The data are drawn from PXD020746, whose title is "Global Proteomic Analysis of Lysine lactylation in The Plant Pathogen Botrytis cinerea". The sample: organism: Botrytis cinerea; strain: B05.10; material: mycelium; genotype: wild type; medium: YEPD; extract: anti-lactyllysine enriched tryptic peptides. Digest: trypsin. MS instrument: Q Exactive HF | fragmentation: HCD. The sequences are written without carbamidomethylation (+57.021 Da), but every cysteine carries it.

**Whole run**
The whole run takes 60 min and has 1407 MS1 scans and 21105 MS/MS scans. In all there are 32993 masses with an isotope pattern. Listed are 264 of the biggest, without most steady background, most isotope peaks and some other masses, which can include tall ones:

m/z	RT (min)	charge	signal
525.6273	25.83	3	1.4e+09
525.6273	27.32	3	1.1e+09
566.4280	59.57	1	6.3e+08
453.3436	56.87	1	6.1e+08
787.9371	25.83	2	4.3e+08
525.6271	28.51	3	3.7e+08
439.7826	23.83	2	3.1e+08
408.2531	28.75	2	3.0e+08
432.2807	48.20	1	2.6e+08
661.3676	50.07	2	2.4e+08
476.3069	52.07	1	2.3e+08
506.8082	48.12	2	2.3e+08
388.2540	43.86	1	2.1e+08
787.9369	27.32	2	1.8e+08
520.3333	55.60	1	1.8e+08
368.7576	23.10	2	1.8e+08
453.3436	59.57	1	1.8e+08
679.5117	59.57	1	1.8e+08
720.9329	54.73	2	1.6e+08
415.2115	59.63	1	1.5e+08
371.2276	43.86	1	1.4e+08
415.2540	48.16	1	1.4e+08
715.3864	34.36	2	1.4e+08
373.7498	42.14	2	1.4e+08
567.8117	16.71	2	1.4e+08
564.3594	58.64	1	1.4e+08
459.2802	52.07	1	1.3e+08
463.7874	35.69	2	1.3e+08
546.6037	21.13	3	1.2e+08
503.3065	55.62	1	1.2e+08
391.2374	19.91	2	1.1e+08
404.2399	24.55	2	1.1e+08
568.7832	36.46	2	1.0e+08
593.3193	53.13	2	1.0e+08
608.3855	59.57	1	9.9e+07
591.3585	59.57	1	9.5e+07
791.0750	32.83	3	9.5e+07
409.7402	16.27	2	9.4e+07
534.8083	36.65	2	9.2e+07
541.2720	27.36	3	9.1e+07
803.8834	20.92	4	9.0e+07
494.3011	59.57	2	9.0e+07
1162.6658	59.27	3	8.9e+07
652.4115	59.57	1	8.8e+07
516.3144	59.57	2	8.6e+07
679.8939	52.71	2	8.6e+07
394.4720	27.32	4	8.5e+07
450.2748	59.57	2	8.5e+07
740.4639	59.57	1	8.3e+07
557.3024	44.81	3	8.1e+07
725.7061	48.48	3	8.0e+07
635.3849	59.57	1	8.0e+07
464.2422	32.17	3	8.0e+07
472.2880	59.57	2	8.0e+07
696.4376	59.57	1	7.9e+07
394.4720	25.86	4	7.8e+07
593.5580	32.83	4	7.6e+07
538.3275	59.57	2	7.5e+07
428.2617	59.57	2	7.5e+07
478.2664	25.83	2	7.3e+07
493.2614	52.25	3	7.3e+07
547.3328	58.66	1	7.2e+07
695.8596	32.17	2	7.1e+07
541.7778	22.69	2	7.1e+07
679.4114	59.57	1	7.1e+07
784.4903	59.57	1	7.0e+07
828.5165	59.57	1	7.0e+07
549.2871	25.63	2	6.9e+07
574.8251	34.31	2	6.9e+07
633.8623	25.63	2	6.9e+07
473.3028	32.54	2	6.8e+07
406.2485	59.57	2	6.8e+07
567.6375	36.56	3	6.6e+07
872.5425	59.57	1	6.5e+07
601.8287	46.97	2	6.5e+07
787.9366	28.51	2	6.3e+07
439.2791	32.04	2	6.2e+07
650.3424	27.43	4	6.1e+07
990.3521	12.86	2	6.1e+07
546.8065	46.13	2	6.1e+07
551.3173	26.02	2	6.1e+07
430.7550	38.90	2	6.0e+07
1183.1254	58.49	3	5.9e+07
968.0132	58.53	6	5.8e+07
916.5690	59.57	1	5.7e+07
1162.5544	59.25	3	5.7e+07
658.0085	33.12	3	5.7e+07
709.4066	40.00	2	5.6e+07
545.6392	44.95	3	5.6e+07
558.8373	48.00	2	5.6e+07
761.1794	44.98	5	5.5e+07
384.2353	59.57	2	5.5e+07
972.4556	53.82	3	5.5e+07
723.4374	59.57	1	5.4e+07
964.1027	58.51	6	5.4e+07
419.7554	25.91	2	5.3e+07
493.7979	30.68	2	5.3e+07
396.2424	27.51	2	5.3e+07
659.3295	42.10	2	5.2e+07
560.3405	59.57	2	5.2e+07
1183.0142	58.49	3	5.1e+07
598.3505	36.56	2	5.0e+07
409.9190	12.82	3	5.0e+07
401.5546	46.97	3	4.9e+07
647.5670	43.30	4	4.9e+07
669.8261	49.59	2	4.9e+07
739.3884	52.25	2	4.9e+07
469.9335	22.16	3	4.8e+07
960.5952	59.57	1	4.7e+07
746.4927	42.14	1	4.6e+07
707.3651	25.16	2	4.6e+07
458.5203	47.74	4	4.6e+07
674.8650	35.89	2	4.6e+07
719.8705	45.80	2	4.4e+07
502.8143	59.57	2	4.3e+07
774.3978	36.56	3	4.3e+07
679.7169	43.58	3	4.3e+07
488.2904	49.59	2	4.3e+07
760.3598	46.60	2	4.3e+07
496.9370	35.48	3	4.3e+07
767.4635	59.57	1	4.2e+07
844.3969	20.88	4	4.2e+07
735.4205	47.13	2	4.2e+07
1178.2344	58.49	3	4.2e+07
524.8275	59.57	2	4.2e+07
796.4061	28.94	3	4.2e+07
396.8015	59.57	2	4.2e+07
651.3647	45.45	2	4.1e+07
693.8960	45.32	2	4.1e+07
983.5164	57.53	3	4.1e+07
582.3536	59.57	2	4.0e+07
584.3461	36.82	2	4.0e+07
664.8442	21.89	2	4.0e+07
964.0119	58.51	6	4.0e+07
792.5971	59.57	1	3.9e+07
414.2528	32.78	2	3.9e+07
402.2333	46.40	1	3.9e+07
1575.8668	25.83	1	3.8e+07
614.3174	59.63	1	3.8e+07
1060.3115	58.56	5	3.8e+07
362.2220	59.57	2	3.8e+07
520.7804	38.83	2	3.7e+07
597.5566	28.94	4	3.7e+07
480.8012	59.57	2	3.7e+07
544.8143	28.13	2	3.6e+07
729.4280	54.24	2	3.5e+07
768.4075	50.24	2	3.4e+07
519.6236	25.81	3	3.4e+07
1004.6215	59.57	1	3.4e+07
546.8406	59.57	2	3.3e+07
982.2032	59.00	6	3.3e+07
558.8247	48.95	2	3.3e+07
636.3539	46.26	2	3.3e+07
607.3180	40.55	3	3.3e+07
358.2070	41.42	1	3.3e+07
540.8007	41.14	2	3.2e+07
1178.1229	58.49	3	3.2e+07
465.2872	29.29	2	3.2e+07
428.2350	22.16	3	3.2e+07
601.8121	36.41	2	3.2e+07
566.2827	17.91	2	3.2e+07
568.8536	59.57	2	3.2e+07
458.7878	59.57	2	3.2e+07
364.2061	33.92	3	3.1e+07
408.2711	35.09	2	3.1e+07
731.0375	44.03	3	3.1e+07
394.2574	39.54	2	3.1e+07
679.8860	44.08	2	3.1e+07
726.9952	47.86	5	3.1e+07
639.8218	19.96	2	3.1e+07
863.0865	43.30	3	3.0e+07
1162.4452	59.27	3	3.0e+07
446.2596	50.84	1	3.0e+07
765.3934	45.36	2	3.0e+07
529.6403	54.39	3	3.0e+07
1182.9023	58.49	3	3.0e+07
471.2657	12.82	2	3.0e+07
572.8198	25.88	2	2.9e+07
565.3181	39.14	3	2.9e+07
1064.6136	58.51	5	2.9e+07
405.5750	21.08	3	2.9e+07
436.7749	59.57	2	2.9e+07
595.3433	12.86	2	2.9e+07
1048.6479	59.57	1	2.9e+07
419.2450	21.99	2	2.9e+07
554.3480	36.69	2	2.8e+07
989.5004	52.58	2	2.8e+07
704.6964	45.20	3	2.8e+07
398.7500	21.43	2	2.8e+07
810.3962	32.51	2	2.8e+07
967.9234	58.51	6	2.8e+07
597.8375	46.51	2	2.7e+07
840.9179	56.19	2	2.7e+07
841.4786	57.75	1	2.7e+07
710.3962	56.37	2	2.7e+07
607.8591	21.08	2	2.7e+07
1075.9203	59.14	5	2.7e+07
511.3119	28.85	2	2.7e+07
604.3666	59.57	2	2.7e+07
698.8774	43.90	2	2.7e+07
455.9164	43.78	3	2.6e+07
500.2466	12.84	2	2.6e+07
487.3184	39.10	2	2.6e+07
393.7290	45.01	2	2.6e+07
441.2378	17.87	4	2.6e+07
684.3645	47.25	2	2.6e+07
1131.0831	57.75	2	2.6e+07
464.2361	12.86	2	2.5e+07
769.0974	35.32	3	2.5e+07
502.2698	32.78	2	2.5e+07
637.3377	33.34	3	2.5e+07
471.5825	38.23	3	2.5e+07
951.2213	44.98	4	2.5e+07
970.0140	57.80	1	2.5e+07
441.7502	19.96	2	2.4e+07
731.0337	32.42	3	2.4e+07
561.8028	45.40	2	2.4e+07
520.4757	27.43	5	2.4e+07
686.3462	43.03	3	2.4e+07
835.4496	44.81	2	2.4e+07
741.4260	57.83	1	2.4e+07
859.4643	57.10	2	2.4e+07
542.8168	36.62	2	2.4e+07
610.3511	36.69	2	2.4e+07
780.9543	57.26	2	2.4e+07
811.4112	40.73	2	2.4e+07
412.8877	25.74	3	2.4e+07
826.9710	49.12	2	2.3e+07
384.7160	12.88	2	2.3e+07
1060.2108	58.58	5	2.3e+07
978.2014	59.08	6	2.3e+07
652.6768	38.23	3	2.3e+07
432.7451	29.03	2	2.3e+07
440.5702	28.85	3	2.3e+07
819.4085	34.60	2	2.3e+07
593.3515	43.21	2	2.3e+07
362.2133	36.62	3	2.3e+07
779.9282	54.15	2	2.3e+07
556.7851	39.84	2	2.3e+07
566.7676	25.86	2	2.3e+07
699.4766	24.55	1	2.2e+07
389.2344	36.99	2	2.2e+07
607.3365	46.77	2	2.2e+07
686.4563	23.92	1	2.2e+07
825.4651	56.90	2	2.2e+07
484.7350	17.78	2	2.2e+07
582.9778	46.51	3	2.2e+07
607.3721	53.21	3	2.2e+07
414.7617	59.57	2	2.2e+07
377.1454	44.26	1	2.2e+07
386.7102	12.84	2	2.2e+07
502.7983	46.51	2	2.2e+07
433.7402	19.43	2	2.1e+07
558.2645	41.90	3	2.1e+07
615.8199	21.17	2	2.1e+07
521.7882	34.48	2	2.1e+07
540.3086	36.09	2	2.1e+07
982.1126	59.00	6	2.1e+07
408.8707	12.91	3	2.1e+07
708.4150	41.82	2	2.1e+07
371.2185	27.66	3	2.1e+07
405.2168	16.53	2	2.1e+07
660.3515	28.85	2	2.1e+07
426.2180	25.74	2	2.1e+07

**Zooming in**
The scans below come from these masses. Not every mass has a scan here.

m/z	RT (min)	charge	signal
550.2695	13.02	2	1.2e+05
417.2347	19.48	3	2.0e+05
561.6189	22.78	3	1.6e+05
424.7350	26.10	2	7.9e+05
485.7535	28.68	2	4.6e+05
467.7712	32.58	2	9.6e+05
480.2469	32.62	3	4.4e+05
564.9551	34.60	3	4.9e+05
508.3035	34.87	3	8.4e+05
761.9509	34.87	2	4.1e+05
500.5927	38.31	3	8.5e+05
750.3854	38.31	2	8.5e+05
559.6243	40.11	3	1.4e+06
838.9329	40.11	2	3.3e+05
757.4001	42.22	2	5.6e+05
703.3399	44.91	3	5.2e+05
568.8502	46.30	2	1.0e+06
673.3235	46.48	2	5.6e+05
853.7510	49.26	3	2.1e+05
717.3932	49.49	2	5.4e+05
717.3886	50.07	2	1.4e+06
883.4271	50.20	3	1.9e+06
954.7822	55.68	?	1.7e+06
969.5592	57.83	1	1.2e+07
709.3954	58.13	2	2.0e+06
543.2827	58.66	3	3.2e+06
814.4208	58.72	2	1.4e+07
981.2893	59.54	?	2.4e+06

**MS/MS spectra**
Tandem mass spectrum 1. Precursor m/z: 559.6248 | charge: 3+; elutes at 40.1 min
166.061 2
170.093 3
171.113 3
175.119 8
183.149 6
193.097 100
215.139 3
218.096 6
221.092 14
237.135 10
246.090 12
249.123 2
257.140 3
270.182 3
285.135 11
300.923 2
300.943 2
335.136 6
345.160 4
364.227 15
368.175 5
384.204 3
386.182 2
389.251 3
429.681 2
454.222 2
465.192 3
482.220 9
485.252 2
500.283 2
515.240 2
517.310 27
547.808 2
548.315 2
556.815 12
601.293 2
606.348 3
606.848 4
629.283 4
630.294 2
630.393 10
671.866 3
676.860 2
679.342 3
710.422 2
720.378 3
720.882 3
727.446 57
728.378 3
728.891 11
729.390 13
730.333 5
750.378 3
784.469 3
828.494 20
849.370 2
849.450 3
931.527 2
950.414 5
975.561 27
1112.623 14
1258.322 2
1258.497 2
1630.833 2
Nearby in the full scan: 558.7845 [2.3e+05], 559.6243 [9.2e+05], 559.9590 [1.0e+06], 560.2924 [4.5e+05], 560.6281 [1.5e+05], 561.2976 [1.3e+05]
Ions assigned: a_2 = 193.10, y_5 = 727.45, y_3 = 517.31, y_7 = 975.56, y_6 = 828.49, y_5^2 = 364.23, y_8 = 1112.62, b_2 = 221.09, y_11^2 M+1 = 729.39, int NM = 246.09, y_8^2 = 556.82, y_11^2 = 728.89, int HF = 285.14, y_4 = 630.39, int VH = 237.14, int NMVH = 482.22, y_1 = 175.12, b_3 = 335.14, int NM-CO = 218.10, b_8 = 950.41, int MVH = 368.18, y_9^2 M+1 = 606.85, int NMV = 345.16, y_11-NH3^2 M+1 = 720.88, int HF-CO = 257.14, y_10^2 = 671.87, y_9^2 = 606.35, int VHF = 384.20, y_11-NH3^2 = 720.38, y_2 = 389.25, int FT = 249.12, y_5-NH3 = 710.42, int HFT = 386.18, b_7 = 849.37, y_3-NH3 = 500.28, int VHFT = 485.25, y_8-H2O^2 M+1 = 548.32, y_8-H2O^2 = 547.81, int MVHF = 515.24
Rank 1: GYNMVHFTPLQK[+86.0368]R
Certainty: highly likely, 90%

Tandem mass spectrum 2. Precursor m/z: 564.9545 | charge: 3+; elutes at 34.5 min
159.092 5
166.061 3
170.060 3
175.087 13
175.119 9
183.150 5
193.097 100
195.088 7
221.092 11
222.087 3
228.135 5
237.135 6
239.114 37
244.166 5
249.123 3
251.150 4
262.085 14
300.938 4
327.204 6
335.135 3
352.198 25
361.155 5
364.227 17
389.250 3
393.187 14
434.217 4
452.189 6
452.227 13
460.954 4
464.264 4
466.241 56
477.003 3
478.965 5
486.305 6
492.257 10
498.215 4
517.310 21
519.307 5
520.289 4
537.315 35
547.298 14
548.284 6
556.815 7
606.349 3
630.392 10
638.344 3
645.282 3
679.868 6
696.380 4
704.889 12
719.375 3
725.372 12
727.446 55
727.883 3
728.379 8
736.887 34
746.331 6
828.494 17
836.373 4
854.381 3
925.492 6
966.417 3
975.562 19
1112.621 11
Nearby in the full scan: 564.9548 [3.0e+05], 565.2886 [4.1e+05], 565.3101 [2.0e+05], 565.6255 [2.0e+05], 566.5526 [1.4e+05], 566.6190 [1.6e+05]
Compared with scan 1, this peptide measures about 15.99 Da heavier. The peaks in common include that scan's y_4, y_5, y_5^2, y_6, y_7, y_8, y_8^2 and y_9^2. Moved by the same mass, divided by the ion's charge: that scan's b_8 to 966.42, y_10^2 to 679.87, y_11^2 to 736.89.
Ions assigned: a_2 = 193.10, y_5 = 727.45, y_11^2 = 736.89, y_3 = 517.31, y_7 = 975.56, y_5^2 = 364.23, y_6 = 828.49, int NM[+15.9949] = 262.09, y_11-CH4SO^2 = 704.89, b_2 = 221.09, y_8 = 1112.62, y_4 = 630.39, y_1 = 175.12, y_11-NH3^2 = 728.38, y_8^2 = 556.82, int VH = 237.14, y_10^2 = 679.87, int NM[+15.9949]V = 361.16, int NM[+15.9949]VH = 498.22, y_11-H2O^2 = 727.88, y_9^2 = 606.35, b_3 = 335.14, b_8 = 966.42, y_2 = 389.25, int FT = 249.12
Rank 1: GYNM[+15.9949]VHFTPLQK[+86.0368]R
Certainty: highly likely, 90%

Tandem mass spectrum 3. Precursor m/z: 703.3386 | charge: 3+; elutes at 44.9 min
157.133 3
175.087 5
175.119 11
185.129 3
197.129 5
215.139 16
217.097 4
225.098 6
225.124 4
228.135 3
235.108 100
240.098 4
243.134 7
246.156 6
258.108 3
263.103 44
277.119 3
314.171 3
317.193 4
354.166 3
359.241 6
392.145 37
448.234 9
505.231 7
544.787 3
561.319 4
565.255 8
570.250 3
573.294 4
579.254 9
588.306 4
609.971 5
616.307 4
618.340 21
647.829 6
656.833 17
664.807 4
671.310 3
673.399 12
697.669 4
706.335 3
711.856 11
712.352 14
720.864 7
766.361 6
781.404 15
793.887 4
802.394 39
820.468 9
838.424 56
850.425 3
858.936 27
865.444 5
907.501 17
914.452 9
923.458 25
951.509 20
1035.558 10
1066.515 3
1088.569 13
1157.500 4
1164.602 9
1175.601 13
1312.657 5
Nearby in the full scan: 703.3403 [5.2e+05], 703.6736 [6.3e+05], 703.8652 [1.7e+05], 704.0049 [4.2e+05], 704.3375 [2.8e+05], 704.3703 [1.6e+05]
Ions assigned: a_2 = 235.11, y_8 = 838.42, b_2 = 263.10, y_14^2 = 802.39, b_3 = 392.15, y_15^2 = 858.94, y_16^2 = 923.46, y_6 = 618.34, y_9 = 951.51, y_12^2 = 656.83, int EL-CO = 215.14, y_7 = 781.40, y_13-NH3^2 = 712.35, y_10 = 1088.57, y_11 = 1175.60, y_1 = 175.12, y_13-H2O^2 = 711.86, y_4 = 448.23, y_16-H2O^2 = 914.45, b_9^2 = 579.25, int EL = 243.13, b_4 = 505.23, y_13^2 = 720.86, y_12-H2O^2 = 647.83, y_2 = 246.16, int HS = 225.10, y_12 = 1312.66, y_11^2 = 588.31, y_3 = 317.19, b_9 = 1157.50, parent-NH3^3 = 697.67, y_14-NH3^2 = 793.89, y_5 = 561.32, int EL-H2O = 225.12, y_15-NH3^2 = 850.43, b_9-H2O^2 = 570.25, int FE = 277.12, y_10^2 = 544.79
Rank 1: DFELYQHSHLGYGLMAAR
Certainty: almost certain, 99%

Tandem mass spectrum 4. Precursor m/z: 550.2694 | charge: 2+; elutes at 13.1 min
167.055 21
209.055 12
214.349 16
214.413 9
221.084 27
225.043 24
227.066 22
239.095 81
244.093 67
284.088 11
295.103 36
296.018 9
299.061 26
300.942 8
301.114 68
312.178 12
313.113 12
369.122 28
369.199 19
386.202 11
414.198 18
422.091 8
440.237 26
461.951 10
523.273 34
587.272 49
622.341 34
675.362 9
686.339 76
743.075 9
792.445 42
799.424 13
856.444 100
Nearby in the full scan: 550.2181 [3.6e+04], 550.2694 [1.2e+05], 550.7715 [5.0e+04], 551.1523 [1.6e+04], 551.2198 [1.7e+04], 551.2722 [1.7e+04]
Ions assigned: y_8 = 856.44, y_6 = 686.34, b_3 = 301.11, b_2 = 244.09, y_5 = 587.27, y_8-CH4SO = 792.45, y_6-CH4SO = 622.34, y_5-CH4SO = 523.27, y_4 = 440.24, b_2-NH3 = 227.07, y_3 = 369.20, b_4 = 414.20, y_7 = 799.42, y_2 = 312.18, b_3-NH3 = 284.09, a_4 = 386.20
Rank 1: DQGLVM[+15.9949]AGHR
Certainty: almost certain, 99%

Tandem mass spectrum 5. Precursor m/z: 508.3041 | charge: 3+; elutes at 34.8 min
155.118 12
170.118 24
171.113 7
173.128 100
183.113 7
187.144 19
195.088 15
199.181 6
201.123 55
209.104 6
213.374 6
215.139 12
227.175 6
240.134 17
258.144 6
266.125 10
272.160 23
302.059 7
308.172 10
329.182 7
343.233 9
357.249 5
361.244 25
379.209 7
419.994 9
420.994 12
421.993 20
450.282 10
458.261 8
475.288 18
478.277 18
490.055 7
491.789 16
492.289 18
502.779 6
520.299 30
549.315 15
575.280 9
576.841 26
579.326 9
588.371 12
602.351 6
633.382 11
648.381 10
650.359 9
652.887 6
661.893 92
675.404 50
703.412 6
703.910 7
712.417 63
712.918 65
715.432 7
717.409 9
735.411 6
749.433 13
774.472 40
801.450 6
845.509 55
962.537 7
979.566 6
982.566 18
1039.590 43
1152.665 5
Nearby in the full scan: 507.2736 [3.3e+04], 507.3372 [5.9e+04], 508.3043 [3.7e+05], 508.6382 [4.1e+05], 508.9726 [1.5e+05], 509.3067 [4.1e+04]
Ions assigned: a_2 = 173.13, y_12^2 = 661.89, y_13^2 M+1 = 712.92, y_13^2 = 712.42, y_7 = 845.51, b_2 = 201.12, y_5 = 675.40, y_9 = 1039.59, y_6 = 774.47, y_9^2 = 520.30, y_10^2 = 576.84, y_2 = 361.24, int TGL = 272.16, y_8^2 M+1 = 492.29, y_3 = 475.29, y_8 = 982.57, b_3-H2O = 240.13, y_8^2 = 491.79, int GH = 195.09, b_8 = 749.43, y_4 = 588.37, y_11^2 = 633.38, int GHA = 266.13, int IGH = 308.17, y_2-H2O = 343.23, y_3-NH3 = 458.26, int NK[+86.0368] = 329.18, int GL = 171.11, int IGHA = 379.21, y_13-NH3^2 = 703.91, b_2-H2O = 183.11, y_12-H2O^2 = 652.89, int LI = 227.18, int LI-CO = 199.18, int HA = 209.10, y_13-H2O^2 = 703.41, b_3 = 258.14, y_10 = 1152.67
Rank 1: VTGLIGHAVSLNK[+86.0368]K
Certainty: highly likely, 90%

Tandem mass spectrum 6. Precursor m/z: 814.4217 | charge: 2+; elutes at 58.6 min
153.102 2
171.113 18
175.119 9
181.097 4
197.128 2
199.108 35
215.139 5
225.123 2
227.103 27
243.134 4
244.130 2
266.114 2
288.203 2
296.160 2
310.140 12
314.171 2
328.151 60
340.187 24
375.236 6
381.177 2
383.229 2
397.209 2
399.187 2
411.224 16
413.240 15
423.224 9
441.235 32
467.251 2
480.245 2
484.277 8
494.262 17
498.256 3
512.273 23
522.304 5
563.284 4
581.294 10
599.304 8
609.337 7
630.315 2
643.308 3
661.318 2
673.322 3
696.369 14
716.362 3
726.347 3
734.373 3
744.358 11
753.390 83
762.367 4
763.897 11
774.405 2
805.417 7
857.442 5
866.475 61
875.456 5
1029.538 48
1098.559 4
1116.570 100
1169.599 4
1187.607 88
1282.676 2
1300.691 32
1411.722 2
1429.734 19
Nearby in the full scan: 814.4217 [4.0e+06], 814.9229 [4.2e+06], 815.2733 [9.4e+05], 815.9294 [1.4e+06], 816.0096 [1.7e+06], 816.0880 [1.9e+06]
Ions assigned: y_10 = 1116.57, y_11 = 1187.61, y_7 = 753.39, y_8 = 866.48, b_3 = 328.15, y_9 = 1029.54, b_2 = 199.11, b_4 = 441.24, y_12 = 1300.69, int PE = 227.10, int PEL = 340.19, b_5 = 512.27, y_13 = 1429.73, a_2 = 171.11, b_5-H2O = 494.26, int PELA = 411.22, a_4 = 413.24, y_6 = 696.37, b_3-H2O = 310.14, y_14^2 = 763.90, b_7-H2O = 744.36, b_6-H2O = 581.29, b_4-H2O = 423.22, y_1 = 175.12, a_5 = 484.28, b_6 = 599.30, y_5 = 609.34, parent-H2O^2 = 805.42, y_3 = 375.24, b_8-H2O = 857.44, b_8 = 875.46, y_4 = 522.30, int EL-CO = 215.14, b_7 = 762.37, int EL = 243.13, y_11-H2O = 1169.60, y_10-H2O = 1098.56, b_2-H2O = 181.10, a_7 = 734.37, int PELAS = 498.26, y_13-H2O = 1411.72, y_2 = 288.20, int PELASY = 661.32, int ELA-H2O = 296.16, int ELA = 314.17, int EL-H2O = 225.12, y_12-H2O = 1282.68
Rank 1: TPELASYLGSSFSLR
Certainty: almost certain, 99%

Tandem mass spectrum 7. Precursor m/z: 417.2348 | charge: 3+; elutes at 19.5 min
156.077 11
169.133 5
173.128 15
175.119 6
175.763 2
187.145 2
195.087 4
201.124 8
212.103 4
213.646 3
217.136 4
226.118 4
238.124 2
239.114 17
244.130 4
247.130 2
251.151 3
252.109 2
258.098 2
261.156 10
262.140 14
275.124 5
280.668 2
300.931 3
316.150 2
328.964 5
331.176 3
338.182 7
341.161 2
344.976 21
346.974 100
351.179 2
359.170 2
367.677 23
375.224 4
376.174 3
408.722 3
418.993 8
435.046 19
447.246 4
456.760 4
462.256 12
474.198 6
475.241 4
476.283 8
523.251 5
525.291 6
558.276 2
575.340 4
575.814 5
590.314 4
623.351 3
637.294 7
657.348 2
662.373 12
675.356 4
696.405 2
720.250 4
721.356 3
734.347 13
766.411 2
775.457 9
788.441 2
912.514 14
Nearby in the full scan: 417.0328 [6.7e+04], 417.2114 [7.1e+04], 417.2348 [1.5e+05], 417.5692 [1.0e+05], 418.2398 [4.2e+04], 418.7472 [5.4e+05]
Ions assigned: a_2 = 173.13, y_8 = 912.51, y_2 = 262.14, y_4 = 462.26, y_6 = 662.37, y_7 = 775.46, b_2 = 201.12, b_3 = 338.18, y_9^2 = 525.29, y_10^2 = 575.81, b_6 = 675.36, y_8^2 = 456.76, a_4 = 447.25, y_5 = 575.34, y_3 = 375.22, y_2-H2O = 244.13, b_4 = 475.24, int THH = 376.17, int SLD = 316.15, b_7 = 788.44, b_6-H2O = 657.35, b_4^2 = 238.12
Rank 1: VTHHLSISLDK
Certainty: almost certain, 99%

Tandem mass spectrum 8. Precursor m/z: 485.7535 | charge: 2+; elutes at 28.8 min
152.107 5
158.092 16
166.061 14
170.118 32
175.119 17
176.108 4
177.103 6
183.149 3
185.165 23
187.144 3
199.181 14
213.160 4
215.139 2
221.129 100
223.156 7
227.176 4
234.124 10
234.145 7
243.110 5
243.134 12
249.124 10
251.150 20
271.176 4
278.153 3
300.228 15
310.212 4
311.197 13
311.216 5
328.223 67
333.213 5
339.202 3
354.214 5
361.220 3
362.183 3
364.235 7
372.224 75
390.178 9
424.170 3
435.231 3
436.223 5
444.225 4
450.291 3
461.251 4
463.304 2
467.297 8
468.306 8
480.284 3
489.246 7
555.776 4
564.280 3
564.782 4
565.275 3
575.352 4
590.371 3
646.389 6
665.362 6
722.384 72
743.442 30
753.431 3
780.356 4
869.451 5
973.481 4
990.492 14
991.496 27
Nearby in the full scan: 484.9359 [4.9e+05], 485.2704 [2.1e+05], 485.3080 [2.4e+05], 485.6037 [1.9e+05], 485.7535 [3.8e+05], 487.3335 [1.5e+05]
Ions assigned: a_2 = 221.13, y_7 = 722.38, b_2 = 249.12, int FGGQ = 390.18, y_2 = 234.15, y_6 = 665.36, int GGQ = 243.11, y_3 = 333.21, y_8 = 869.45, y_4 = 480.28, y_8^2 = 435.23, a_3 = 278.15
Rank 1: TFGGQFVSK
Certainty: almost certain, 99%

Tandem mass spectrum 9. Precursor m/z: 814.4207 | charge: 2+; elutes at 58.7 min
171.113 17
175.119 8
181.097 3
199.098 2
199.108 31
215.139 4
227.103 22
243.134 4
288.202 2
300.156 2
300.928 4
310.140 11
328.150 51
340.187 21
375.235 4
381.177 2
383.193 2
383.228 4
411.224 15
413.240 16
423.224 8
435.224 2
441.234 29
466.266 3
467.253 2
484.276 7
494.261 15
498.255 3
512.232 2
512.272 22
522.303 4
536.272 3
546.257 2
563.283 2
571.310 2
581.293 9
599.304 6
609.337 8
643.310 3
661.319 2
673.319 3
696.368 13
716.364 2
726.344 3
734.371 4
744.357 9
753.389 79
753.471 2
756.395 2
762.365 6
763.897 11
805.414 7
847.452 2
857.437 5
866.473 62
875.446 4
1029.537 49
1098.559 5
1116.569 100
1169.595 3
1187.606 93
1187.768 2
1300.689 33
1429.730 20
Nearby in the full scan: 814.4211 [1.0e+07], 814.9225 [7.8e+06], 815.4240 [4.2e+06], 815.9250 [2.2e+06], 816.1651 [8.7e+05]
The same precursor as scan 6 and at about the same time. The peaks in common include scan 6's y_7, y_8, y_9, y_10, y_11, y_12, y_13 and y_14^2.
Ions assigned: y_10 = 1116.57, y_11 = 1187.61, y_7 = 753.39, y_8 = 866.47, b_3 = 328.15, y_9 = 1029.54, y_12 = 1300.69, b_2 = 199.11, b_4 = 441.23, b_5 = 512.27, int PE = 227.10, int PEL = 340.19, y_13 = 1429.73, a_2 = 171.11, a_4 = 413.24, int PELA = 411.22, b_5-H2O = 494.26, y_6 = 696.37, y_14^2 = 763.90, b_3-H2O = 310.14, b_7-H2O = 744.36, b_6-H2O = 581.29, y_1 = 175.12, b_4-H2O = 423.22, y_5 = 609.34, a_5 = 484.28, parent-H2O^2 = 805.41, b_6 = 599.30, b_7 = 762.37, y_10-H2O = 1098.56, b_8-H2O = 857.44, a_7 = 734.37, int EL = 243.13, y_4 = 522.30, int EL-CO = 215.14, b_8 = 875.45, y_3 = 375.24, b_2-H2O = 181.10, int PELAS = 498.26, y_11-H2O = 1169.60, int LASY = 435.22, int PELASY = 661.32, y_2 = 288.20, a_8 = 847.45, a_3 = 300.16, a_6 = 571.31
Rank 1: TPELASYLGSSFSLR
Certainty: almost certain, 99%

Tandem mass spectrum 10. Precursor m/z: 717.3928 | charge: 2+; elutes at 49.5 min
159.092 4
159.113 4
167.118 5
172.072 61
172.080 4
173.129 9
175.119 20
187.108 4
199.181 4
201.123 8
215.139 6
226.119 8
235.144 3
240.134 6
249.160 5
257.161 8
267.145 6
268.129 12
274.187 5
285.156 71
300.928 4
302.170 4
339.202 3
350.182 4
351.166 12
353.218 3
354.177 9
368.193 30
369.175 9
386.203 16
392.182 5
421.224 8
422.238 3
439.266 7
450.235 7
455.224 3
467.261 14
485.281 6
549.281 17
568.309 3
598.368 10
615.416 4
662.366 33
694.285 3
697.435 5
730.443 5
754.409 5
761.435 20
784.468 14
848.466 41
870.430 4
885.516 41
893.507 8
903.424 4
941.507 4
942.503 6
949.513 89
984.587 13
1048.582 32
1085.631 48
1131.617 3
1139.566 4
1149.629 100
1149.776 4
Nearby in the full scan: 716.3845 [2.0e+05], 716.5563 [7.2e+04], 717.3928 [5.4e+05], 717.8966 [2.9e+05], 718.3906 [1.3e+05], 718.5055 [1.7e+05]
Ions assigned: y_10 = 1149.63, y_8 = 949.51, b_3 = 285.16, b_2 = 172.07, y_10-CH4SO = 1085.63, y_7 = 848.47, y_8-CH4SO = 885.52, y_5 = 662.37, y_9 = 1048.58, b_4-H2O = 368.19, y_6 = 761.44, y_1 = 175.12, y_4 = 549.28, b_4 = 386.20, b_5-H2O = 467.26, y_7-CH4SO = 784.47, y_9-CH4SO = 984.59, b_3-NH3 = 268.13, y_5-CH4SO = 598.37, b_4-NH3 = 369.18, int TV-CO = 173.13, a_3 = 257.16, int TV = 201.12, y_3 = 421.22, int IT = 215.14, y_4-CH4SO = 485.28, b_3-H2O = 267.15, y_6-CH4SO = 697.44, y_2 = 274.19, b_8-H2O = 754.41, int TVT = 302.17, int SV-CO = 159.11, int SV = 187.11, b_6-H2O = 568.31, y_10-H2O = 1131.62
Rank 1: NGITVTSVLQM[+15.9949]VR
Certainty: almost certain, 99%

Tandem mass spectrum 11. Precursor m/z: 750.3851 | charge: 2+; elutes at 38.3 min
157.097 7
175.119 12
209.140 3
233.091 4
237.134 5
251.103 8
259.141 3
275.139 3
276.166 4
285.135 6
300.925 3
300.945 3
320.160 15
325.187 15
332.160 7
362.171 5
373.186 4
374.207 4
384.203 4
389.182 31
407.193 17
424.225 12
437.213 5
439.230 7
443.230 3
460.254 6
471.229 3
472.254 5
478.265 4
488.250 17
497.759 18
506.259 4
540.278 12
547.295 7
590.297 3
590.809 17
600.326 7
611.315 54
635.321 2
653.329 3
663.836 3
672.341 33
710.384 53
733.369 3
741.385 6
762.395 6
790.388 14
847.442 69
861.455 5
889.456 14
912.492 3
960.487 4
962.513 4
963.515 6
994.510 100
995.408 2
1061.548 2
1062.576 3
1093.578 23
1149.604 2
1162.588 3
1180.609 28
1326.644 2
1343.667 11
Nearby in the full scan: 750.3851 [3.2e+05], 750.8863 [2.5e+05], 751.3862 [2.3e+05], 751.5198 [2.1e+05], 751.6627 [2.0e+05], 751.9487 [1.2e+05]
Ions assigned: y_8 = 994.51, y_7 = 847.44, y_5 = 611.32, y_6 = 710.38, y_11^2 = 672.34, b_4-H2O = 389.18, y_10 = 1180.61, y_9 = 1093.58, y_8^2 = 497.76, b_5-H2O = 488.25, y_10^2 = 590.81, b_4 = 407.19, b_3 = 320.16, b_8 = 889.46, b_7 = 790.39, y_7^2 = 424.23, y_4 = 540.28, y_1 = 175.12, y_11 = 1343.67, int YS = 251.10, y_3 = 439.23, b_2 = 157.10, y_9^2 = 547.30, a_7 = 762.40, int FH = 285.14, parent-H2O^2 = 741.39, int HV = 237.13, int VFH = 384.20, y_2 = 276.17, b_5 = 506.26, int YS-H2O = 233.09, a_5 = 478.27, b_9 = 960.49, b_6 = 653.33, y_2-NH3 = 259.14, int HV-CO = 209.14, y_11-NH3 = 1326.64, b_6-H2O = 635.32, b_10 = 1061.55
Rank 1: GVYSVFHVATYTR
Certainty: almost certain, 99%

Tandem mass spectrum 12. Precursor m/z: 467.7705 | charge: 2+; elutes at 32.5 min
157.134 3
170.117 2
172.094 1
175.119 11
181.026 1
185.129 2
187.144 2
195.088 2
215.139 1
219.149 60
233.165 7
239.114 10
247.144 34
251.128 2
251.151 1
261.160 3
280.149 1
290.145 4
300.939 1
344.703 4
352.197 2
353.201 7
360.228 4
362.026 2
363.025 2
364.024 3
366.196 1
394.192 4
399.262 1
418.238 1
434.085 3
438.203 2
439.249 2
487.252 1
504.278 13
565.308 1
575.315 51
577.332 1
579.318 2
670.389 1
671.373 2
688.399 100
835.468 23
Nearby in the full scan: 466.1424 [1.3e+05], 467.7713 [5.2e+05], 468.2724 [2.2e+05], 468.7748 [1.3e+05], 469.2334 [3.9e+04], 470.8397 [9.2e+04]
Ions assigned: y_5 = 688.40, a_2 = 219.15, y_4 = 575.32, b_2 = 247.14, y_6 = 835.47, y_3 = 504.28, y_1 = 175.12, int FL-CO = 233.17, b_3 = 360.23, y_5^2 = 344.70, y_2 = 290.15, int FL = 261.16, int LA-CO = 157.13, int LA = 185.13, y_5-NH3 = 671.37, y_6^2 = 418.24, y_3-NH3 = 487.25, y_5-H2O = 670.39, int LAK[+86.0368] = 399.26
Rank 1: VFLAK[+86.0368]DR
Certainty: highly likely, 90%

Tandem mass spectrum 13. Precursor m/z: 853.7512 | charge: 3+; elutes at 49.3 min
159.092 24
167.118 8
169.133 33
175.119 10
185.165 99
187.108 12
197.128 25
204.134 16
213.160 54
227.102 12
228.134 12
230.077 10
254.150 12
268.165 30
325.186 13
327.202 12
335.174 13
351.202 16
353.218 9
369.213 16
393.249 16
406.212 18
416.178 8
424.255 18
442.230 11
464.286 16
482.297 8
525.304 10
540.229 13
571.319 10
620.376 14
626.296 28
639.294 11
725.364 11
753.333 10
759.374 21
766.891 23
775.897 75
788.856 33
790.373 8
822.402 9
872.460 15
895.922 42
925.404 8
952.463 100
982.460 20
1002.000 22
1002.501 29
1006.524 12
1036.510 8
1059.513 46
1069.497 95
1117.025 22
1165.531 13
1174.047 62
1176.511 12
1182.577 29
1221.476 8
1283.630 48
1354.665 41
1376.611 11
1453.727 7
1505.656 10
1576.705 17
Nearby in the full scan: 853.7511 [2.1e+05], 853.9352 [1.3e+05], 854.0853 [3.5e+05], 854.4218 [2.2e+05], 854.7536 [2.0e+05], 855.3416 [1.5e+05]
Ions assigned: y_16^2 = 952.46, a_2 = 185.17, y_20^2 = 1174.05, b_2 = 213.16, y_18^2 = 1059.51, y_15^2 = 895.92, y_14^2 = 788.86, y_17^2 M+1 = 1002.50, y_3^2 = 197.13, y_19^2 = 1117.03, y_17^2 = 1002.00, b_17-NH3^2 = 982.46, y_14 = 1576.71, y_3 = 393.25, y_20-NH3^2 = 1165.53, b_5-NH3 = 540.23, y_10 = 1176.51, int LN = 228.13, b_3 = 327.20, b_4 = 442.23, b_6-NH3 = 639.29, int ND = 230.08, y_13^2 = 753.33, y_13 = 1505.66, y_8 = 925.40
Rank 1: VLNDDVLK[+86.0368]AESLNHECGADFVK
Certainty: highly likely, 90%

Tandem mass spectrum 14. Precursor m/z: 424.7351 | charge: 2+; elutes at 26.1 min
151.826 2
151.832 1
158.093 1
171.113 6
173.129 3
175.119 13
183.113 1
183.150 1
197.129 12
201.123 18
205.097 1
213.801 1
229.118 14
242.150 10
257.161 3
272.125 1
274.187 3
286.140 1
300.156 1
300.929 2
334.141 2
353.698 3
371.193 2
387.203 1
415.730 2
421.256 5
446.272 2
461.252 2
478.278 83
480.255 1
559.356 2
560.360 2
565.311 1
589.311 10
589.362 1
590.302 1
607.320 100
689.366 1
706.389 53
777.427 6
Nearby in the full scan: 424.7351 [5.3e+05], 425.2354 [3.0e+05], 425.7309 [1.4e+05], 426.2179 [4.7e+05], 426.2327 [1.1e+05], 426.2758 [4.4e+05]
Ions assigned: y_5 = 607.32, y_4 = 478.28, y_6 = 706.39, int VE-CO = 201.12, int VE = 229.12, y_1 = 175.12, y_5-H2O = 589.31, b_3 = 242.15, y_7 = 777.43, int AV = 171.11, y_3 = 421.26, y_6^2 = 353.70, y_2-NH3 = 257.16, y_2 = 274.19, int EGF = 334.14, y_4-NH3 = 461.25, parent-H2O^2 = 415.73, b_4 = 371.19, y_1-NH3 = 158.09, int VEG = 286.14, int AVE = 300.16, y_6-NH3 = 689.37, int GF = 205.10
Rank 1: AAVEGFVR
Certainty: almost certain, 99%

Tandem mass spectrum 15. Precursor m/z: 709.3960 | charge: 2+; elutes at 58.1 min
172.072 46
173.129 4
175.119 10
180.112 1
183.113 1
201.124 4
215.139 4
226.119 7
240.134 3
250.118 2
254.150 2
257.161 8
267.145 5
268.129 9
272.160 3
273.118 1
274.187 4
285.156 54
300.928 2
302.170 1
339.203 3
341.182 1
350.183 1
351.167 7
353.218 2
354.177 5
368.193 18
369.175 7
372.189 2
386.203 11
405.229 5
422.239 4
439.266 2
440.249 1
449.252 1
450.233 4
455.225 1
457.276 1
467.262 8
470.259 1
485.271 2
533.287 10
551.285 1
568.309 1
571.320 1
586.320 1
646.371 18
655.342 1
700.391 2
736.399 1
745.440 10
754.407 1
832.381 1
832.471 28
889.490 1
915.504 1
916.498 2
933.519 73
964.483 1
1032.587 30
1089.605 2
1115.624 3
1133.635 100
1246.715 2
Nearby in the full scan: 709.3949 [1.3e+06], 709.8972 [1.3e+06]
Against scan 10, the neutral mass is about 15.99 Da lighter. The peaks in common include scan 10's b_2, b_3, b_4, y_1 and y_2. Shifted by that mass: scan 10's y_3 to 405.23, y_4 to 533.29, y_5 to 646.37, y_6 to 745.44, y_7 to 832.47.
Ions assigned: y_10 = 1133.64, y_8 = 933.52, b_3 = 285.16, b_2 = 172.07, y_9 = 1032.59, y_7 = 832.47, b_4-H2O = 368.19, y_5 = 646.37, b_4 = 386.20, y_4 = 533.29, y_6 = 745.44, y_1 = 175.12, b_3-NH3 = 268.13, y_8^2 = 467.26, a_3 = 257.16, b_4-NH3 = 369.18, y_3 = 405.23, b_3-H2O = 267.15, int TV-CO = 173.13, int TV = 201.12, y_2 = 274.19, int IT = 215.14, y_10-H2O = 1115.62, int GIT = 272.16, int GIT-H2O = 254.15, y_8-NH3 = 916.50, parent-H2O^2 = 700.39, b_5 = 485.27, y_11 = 1246.72, b_6 = 586.32, y_8-H2O = 915.50, b_7-H2O = 655.34, b_6-H2O = 568.31, int TVT = 302.17, b_8-H2O = 754.41, int TV-H2O = 183.11, a_5 = 457.28
Rank 1: NGITVTSVLQMVR
Certainty: almost certain, 99%

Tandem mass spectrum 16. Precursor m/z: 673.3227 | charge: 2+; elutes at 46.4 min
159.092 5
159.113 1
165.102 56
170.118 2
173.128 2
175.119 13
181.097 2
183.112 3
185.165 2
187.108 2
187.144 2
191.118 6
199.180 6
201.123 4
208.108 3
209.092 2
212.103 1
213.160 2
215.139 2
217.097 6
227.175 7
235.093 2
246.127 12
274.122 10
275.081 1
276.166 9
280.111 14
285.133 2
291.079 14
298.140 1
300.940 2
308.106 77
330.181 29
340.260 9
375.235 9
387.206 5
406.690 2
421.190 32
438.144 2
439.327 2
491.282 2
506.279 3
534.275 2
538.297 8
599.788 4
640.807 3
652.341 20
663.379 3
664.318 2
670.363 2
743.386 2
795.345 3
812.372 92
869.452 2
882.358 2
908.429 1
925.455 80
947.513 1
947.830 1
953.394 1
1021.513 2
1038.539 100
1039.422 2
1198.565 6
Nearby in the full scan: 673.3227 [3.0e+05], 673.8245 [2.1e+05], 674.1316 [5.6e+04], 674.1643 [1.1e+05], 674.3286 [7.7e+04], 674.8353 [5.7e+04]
Ions assigned: y_8 = 1038.54, y_6 = 812.37, y_7 = 925.46, b_2 = 308.11, b_3 = 421.19, y_5 = 652.34, a_2 = 280.11, y_1 = 175.12, int CL-CO = 246.13, int CL = 274.12, y_3 = 375.24, y_2 = 276.17, y_4 = 538.30, int LI = 227.18, y_9 = 1198.57, int LI-CO = 199.18, int CLI = 387.21, y_9^2 = 599.79, int VT = 201.12, y_6-NH3 = 795.35, int VT-H2O = 183.11, a_4 = 506.28, int CNY = 438.14, int VT-CO = 173.13, y_8-NH3 = 1021.51, b_4 = 534.28, parent-H2O^2 = 664.32, y_6^2 = 406.69, y_7-NH3 = 908.43, b_7-H2O = 953.39, int CN = 275.08
Rank 1: FCLICNYVTR
Certainty: almost certain, 99%

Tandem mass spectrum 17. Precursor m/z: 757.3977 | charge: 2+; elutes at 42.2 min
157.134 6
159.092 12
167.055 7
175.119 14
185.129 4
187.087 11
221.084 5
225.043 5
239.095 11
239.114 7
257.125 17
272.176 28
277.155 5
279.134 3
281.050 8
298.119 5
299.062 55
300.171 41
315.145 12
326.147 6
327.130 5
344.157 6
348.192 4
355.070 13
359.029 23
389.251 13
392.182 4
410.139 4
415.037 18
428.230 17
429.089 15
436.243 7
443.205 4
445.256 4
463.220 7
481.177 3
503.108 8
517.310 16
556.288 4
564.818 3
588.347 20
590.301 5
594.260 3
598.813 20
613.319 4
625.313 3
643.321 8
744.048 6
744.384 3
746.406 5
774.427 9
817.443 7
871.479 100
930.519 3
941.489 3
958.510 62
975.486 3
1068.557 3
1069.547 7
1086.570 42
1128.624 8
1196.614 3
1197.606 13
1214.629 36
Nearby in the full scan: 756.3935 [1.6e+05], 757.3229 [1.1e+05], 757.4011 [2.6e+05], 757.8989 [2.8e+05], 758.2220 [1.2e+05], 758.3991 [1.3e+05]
Ions assigned: y_6 = 871.48, y_7 = 958.51, y_8 = 1086.57, b_2 = 300.17, y_9 = 1214.63, a_2 = 272.18, y_4 = 588.35, y_9-H2O^2 = 598.81, b_3 = 428.23, int QQ = 257.13, y_3 = 517.31, y_1 = 175.12, y_9-NH3 = 1197.61, y_2 = 389.25, imm(W) = 159.09, int WQ = 315.15, y_5 = 774.43, b_5 = 643.32, y_8-NH3 = 1069.55, y_6^2 = 436.24, int QQS = 344.16, int QQS-H2O = 326.15, b_4 = 556.29, int WQQ = 443.21, y_8-H2O = 1068.56, y_7-NH3 = 941.49, y_9-H2O = 1196.61, b_5-H2O = 625.31
Rank 1: LWQQSPWAQK[+86.0368]R
Certainty: highly likely, 90%

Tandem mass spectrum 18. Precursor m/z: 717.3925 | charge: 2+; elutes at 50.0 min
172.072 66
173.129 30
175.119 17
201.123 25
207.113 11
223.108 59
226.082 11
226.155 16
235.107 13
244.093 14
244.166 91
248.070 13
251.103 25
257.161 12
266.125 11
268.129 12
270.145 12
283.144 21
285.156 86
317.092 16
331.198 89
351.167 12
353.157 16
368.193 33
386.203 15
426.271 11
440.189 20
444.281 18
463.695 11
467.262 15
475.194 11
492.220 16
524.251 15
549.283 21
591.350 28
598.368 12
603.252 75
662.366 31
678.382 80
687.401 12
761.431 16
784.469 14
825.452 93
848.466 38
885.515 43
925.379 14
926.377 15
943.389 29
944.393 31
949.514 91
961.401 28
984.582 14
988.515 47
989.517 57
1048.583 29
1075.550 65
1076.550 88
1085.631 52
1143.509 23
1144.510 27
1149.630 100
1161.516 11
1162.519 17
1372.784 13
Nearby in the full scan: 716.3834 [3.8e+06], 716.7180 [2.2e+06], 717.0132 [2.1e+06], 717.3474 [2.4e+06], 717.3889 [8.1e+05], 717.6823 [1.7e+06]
The same precursor as scan 10. Recurring here: that scan's y_1, y_4, y_5, y_6, y_7, y_8, y_9 and y_10.
Ions assigned: y_10 = 1149.63, y_8 = 949.51, b_3 = 285.16, b_2 = 172.07, y_10-CH4SO = 1085.63, y_8-CH4SO = 885.52, y_7 = 848.47, b_4-H2O = 368.19, y_5 = 662.37, y_9 = 1048.58, y_4 = 549.28, y_1 = 175.12, y_6 = 761.43, b_5-H2O = 467.26, b_4 = 386.20, y_9-CH4SO = 984.58, y_7-CH4SO = 784.47, a_3 = 257.16, b_3-NH3 = 268.13, y_5-CH4SO = 598.37
Rank 1: NGITVTSVLQM[+15.9949]VR
Certainty: almost certain, 99%
Further peaks fit a co-eluting peptide: YSSHQPSSSLSYFSFLSPK, 3+, precursor 717.01. Ions: y_2 = 244.17, b_2 = 251.10, y_3 = 331.20, y_4 = 444.28, b_4 = 475.19, y_5 = 591.35, b_5 = 603.25, y_6 = 678.38, y_7 = 825.45, b_9 = 961.40, y_8 = 988.52, y_9 = 1075.55, b_11 = 1161.52

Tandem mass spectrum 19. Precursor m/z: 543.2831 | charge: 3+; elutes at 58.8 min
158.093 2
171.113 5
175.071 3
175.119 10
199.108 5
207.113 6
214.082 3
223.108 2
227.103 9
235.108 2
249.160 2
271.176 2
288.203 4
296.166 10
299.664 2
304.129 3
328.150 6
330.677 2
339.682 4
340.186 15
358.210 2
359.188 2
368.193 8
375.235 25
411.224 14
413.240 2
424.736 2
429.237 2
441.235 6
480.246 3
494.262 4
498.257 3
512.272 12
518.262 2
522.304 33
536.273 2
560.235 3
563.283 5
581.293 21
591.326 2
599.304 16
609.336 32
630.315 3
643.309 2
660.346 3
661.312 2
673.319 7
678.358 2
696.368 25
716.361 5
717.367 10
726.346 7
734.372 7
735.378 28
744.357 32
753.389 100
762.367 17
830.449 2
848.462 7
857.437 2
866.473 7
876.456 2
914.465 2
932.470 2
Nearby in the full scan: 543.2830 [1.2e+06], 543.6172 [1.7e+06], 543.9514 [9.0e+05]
The same neutral mass as scan 9, at another charge and at about the same time. Recurring here: scan 9's y_1, y_2, y_3, y_4, y_5, y_6, y_7 and y_8.
Ions assigned: y_7 = 753.39, y_4 = 522.30, y_5 = 609.34, b_7-H2O = 744.36, y_7-H2O = 735.38, y_6 = 696.37, y_3 = 375.24, b_6-H2O = 581.29, b_7 = 762.37, b_6 = 599.30, int PEL = 340.19, int PELA = 411.22, b_5 = 512.27, y_1 = 175.12, y_5-H2O^2 = 296.17, int PE = 227.10, y_7-H2O^2 = 368.19, a_7 = 734.37, y_8 = 866.47, y_8-H2O = 848.46, b_4 = 441.24, b_3 = 328.15, int SF-CO = 207.11, b_2 = 199.11, a_2 = 171.11, y_2 = 288.20, b_5-H2O = 494.26, y_6-H2O^2 = 339.68, int PELAS = 498.26, int SS = 175.07, y_3-NH3 = 358.21, b_9-H2O = 914.47, b_8-H2O = 857.44, a_4 = 413.24, int SF = 235.11, y_8-H2O^2 = 424.74, y_5-H2O = 591.33, b_9 = 932.47, y_1-NH3 = 158.09, y_2-NH3 = 271.18, y_6-H2O = 678.36
Rank 1: TPELASYLGSSFSLR
Certainty: almost certain, 99%

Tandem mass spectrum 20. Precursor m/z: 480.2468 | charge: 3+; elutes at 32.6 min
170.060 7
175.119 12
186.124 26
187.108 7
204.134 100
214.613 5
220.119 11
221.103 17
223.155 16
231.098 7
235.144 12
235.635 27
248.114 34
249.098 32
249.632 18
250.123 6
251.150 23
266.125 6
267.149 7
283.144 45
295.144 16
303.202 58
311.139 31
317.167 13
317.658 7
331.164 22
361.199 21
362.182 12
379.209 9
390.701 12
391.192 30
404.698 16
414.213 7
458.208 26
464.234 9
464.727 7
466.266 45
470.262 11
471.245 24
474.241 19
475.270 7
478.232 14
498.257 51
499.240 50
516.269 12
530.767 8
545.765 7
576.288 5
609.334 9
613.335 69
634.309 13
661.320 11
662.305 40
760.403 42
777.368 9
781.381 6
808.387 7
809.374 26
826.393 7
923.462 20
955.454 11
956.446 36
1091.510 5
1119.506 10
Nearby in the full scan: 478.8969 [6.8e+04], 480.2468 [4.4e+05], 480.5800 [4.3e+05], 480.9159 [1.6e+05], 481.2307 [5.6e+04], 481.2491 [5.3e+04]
Ions assigned: y_2 = 204.13, y_5 = 613.34, y_3 = 303.20, b_4-H2O = 498.26, b_4-NH3 = 499.24, int YF-CO = 283.14, y_4 = 466.27, y_6 = 760.40, b_5-NH3 = 662.31, b_7-NH3 = 956.45, b_2-H2O = 248.11, b_2-NH3 = 249.10, int YF = 311.14, int YFF = 458.21, y_2-H2O = 186.12, b_6-NH3 = 809.37, int HL = 251.15, b_5-H2O^2 = 331.16, b_3-H2O = 361.20, y_7 = 923.46, parent-H2O^3 = 474.24, b_4-H2O^2 = 249.63, b_6-H2O^2 = 404.70, int FF = 295.14, int HL-CO = 223.16, b_7-H2O^2 = 478.23, b_4 = 516.27, b_3-NH3 = 362.18, b_7-H2O = 955.45, b_5-H2O = 661.32, b_8-NH3 = 1119.51, b_3 = 379.21, y_8^2 = 530.77, y_2-NH3 = 187.11, int FF-CO = 267.15, b_6-H2O = 808.39, b_6 = 826.39, int LHY = 414.21, b_4-NH3^2 = 250.12, b_2 = 266.13
Rank 1: QHLHYFFYVGK
Certainty: almost certain, 99%

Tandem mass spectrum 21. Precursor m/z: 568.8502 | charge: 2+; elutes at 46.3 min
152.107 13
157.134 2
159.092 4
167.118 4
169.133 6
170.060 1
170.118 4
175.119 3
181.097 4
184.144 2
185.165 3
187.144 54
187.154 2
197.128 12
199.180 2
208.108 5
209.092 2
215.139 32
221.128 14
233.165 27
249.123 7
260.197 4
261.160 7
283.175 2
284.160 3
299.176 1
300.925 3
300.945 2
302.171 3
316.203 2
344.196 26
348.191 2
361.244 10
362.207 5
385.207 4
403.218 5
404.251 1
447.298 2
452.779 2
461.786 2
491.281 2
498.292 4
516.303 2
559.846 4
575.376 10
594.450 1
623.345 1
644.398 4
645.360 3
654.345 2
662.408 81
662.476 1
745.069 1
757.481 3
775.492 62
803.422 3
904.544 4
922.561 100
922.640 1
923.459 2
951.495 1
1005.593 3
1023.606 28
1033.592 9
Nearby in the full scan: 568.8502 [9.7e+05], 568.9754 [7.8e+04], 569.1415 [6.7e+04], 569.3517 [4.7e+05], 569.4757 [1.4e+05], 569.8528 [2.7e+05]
Ions assigned: y_7 = 922.56, y_5 = 662.41, y_6 = 775.49, a_2 = 187.14, b_2 = 215.14, y_8 = 1023.61, int FI-CO = 233.17, b_3-H2O = 344.20, int TF-CO = 221.13, b_2-H2O = 197.13, y_3 = 361.24, y_4 = 575.38, int TF = 249.12, int FI = 261.16, b_3 = 362.21, int SK[+86.0368]T = 403.22, int SK[+86.0368]T-H2O = 385.21, parent-H2O^2 = 559.85, y_7-H2O = 904.54, y_5-H2O = 644.40, y_2 = 260.20, int SK[+86.0368] = 302.17, y_8-H2O = 1005.59, y_6-H2O = 757.48, int SK[+86.0368]-H2O = 284.16, int ISK[+86.0368]T = 516.30, y_7-H2O^2 = 452.78, int FIS = 348.19, y_7^2 = 461.79
Rank 1: LTFISK[+86.0368]TLK
Certainty: highly likely, 90%

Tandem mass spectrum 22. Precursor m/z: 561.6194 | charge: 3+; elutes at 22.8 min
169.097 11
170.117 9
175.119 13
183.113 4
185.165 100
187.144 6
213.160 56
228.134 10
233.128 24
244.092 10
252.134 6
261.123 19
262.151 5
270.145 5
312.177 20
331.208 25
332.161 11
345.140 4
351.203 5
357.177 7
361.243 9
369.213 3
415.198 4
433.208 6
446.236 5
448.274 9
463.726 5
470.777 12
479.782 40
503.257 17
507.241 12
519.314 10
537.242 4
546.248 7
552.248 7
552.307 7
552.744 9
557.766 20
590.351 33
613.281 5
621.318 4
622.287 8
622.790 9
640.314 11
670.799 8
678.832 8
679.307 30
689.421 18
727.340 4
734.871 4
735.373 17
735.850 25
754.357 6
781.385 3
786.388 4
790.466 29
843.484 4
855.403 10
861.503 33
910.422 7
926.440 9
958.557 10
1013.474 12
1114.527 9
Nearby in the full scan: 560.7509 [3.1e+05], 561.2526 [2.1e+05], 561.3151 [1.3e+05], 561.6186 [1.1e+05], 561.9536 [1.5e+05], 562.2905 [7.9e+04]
Ions assigned: a_2 = 185.17, b_2 = 213.16, y_13^2 = 679.31, y_14^2 = 735.85, y_3 = 331.21, y_11^2 = 557.77, y_5 = 503.26, y_1 = 175.12, y_10 = 1013.47, y_10^2 = 507.24, y_6 = 640.31, y_8 = 855.40, int NE = 244.09, int IN = 228.13, y_11 = 1114.53, y_12^2 M+1 = 622.79, y_9 = 926.44, y_13-NH3^2 = 670.80, y_12^2 = 622.29, int INE = 357.18, b_5-NH3 = 552.31, y_5^2 = 252.13, y_7 = 754.36, y_9^2 = 463.73, y_4 = 446.24, y_12-H2O^2 = 613.28, y_14-NH3^2 = 727.34, int NET = 345.14
Rank 1: IVINETSATNHGN[+0.9840]GVR
Certainty: almost certain, 99%

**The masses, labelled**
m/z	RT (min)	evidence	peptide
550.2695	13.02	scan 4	DQGLVM[+15.9949]AGHR
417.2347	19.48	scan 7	VTHHLSISLDK
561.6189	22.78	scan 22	IVINETSATNHGN[+0.9840]GVR
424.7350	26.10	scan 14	AAVEGFVR
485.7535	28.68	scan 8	TFGGQFVSK
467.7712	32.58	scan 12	VFLAK[+86.0368]DR
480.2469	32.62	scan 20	QHLHYFFYVGK
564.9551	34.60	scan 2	GYNM[+15.9949]VHFTPLQK[+86.0368]R
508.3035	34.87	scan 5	VTGLIGHAVSLNK[+86.0368]K
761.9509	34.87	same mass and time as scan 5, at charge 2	VTGLIGHAVSLNK[+86.0368]K
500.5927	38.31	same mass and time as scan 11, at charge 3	GVYSVFHVATYTR
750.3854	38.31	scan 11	GVYSVFHVATYTR
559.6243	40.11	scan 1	GYNMVHFTPLQK[+86.0368]R
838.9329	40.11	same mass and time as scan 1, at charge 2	GYNMVHFTPLQK[+86.0368]R
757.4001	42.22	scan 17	LWQQSPWAQK[+86.0368]R
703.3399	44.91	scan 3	DFELYQHSHLGYGLMAAR
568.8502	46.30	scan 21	LTFISK[+86.0368]TLK
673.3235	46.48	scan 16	FCLICNYVTR
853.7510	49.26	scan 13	VLNDDVLK[+86.0368]AESLNHECGADFVK
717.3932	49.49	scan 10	NGITVTSVLQM[+15.9949]VR
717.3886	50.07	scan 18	NGITVTSVLQM[+15.9949]VR
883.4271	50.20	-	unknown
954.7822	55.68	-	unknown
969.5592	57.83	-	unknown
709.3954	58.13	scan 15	NGITVTSVLQMVR
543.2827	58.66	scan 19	TPELASYLGSSFSLR
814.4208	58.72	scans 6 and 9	TPELASYLGSSFSLR
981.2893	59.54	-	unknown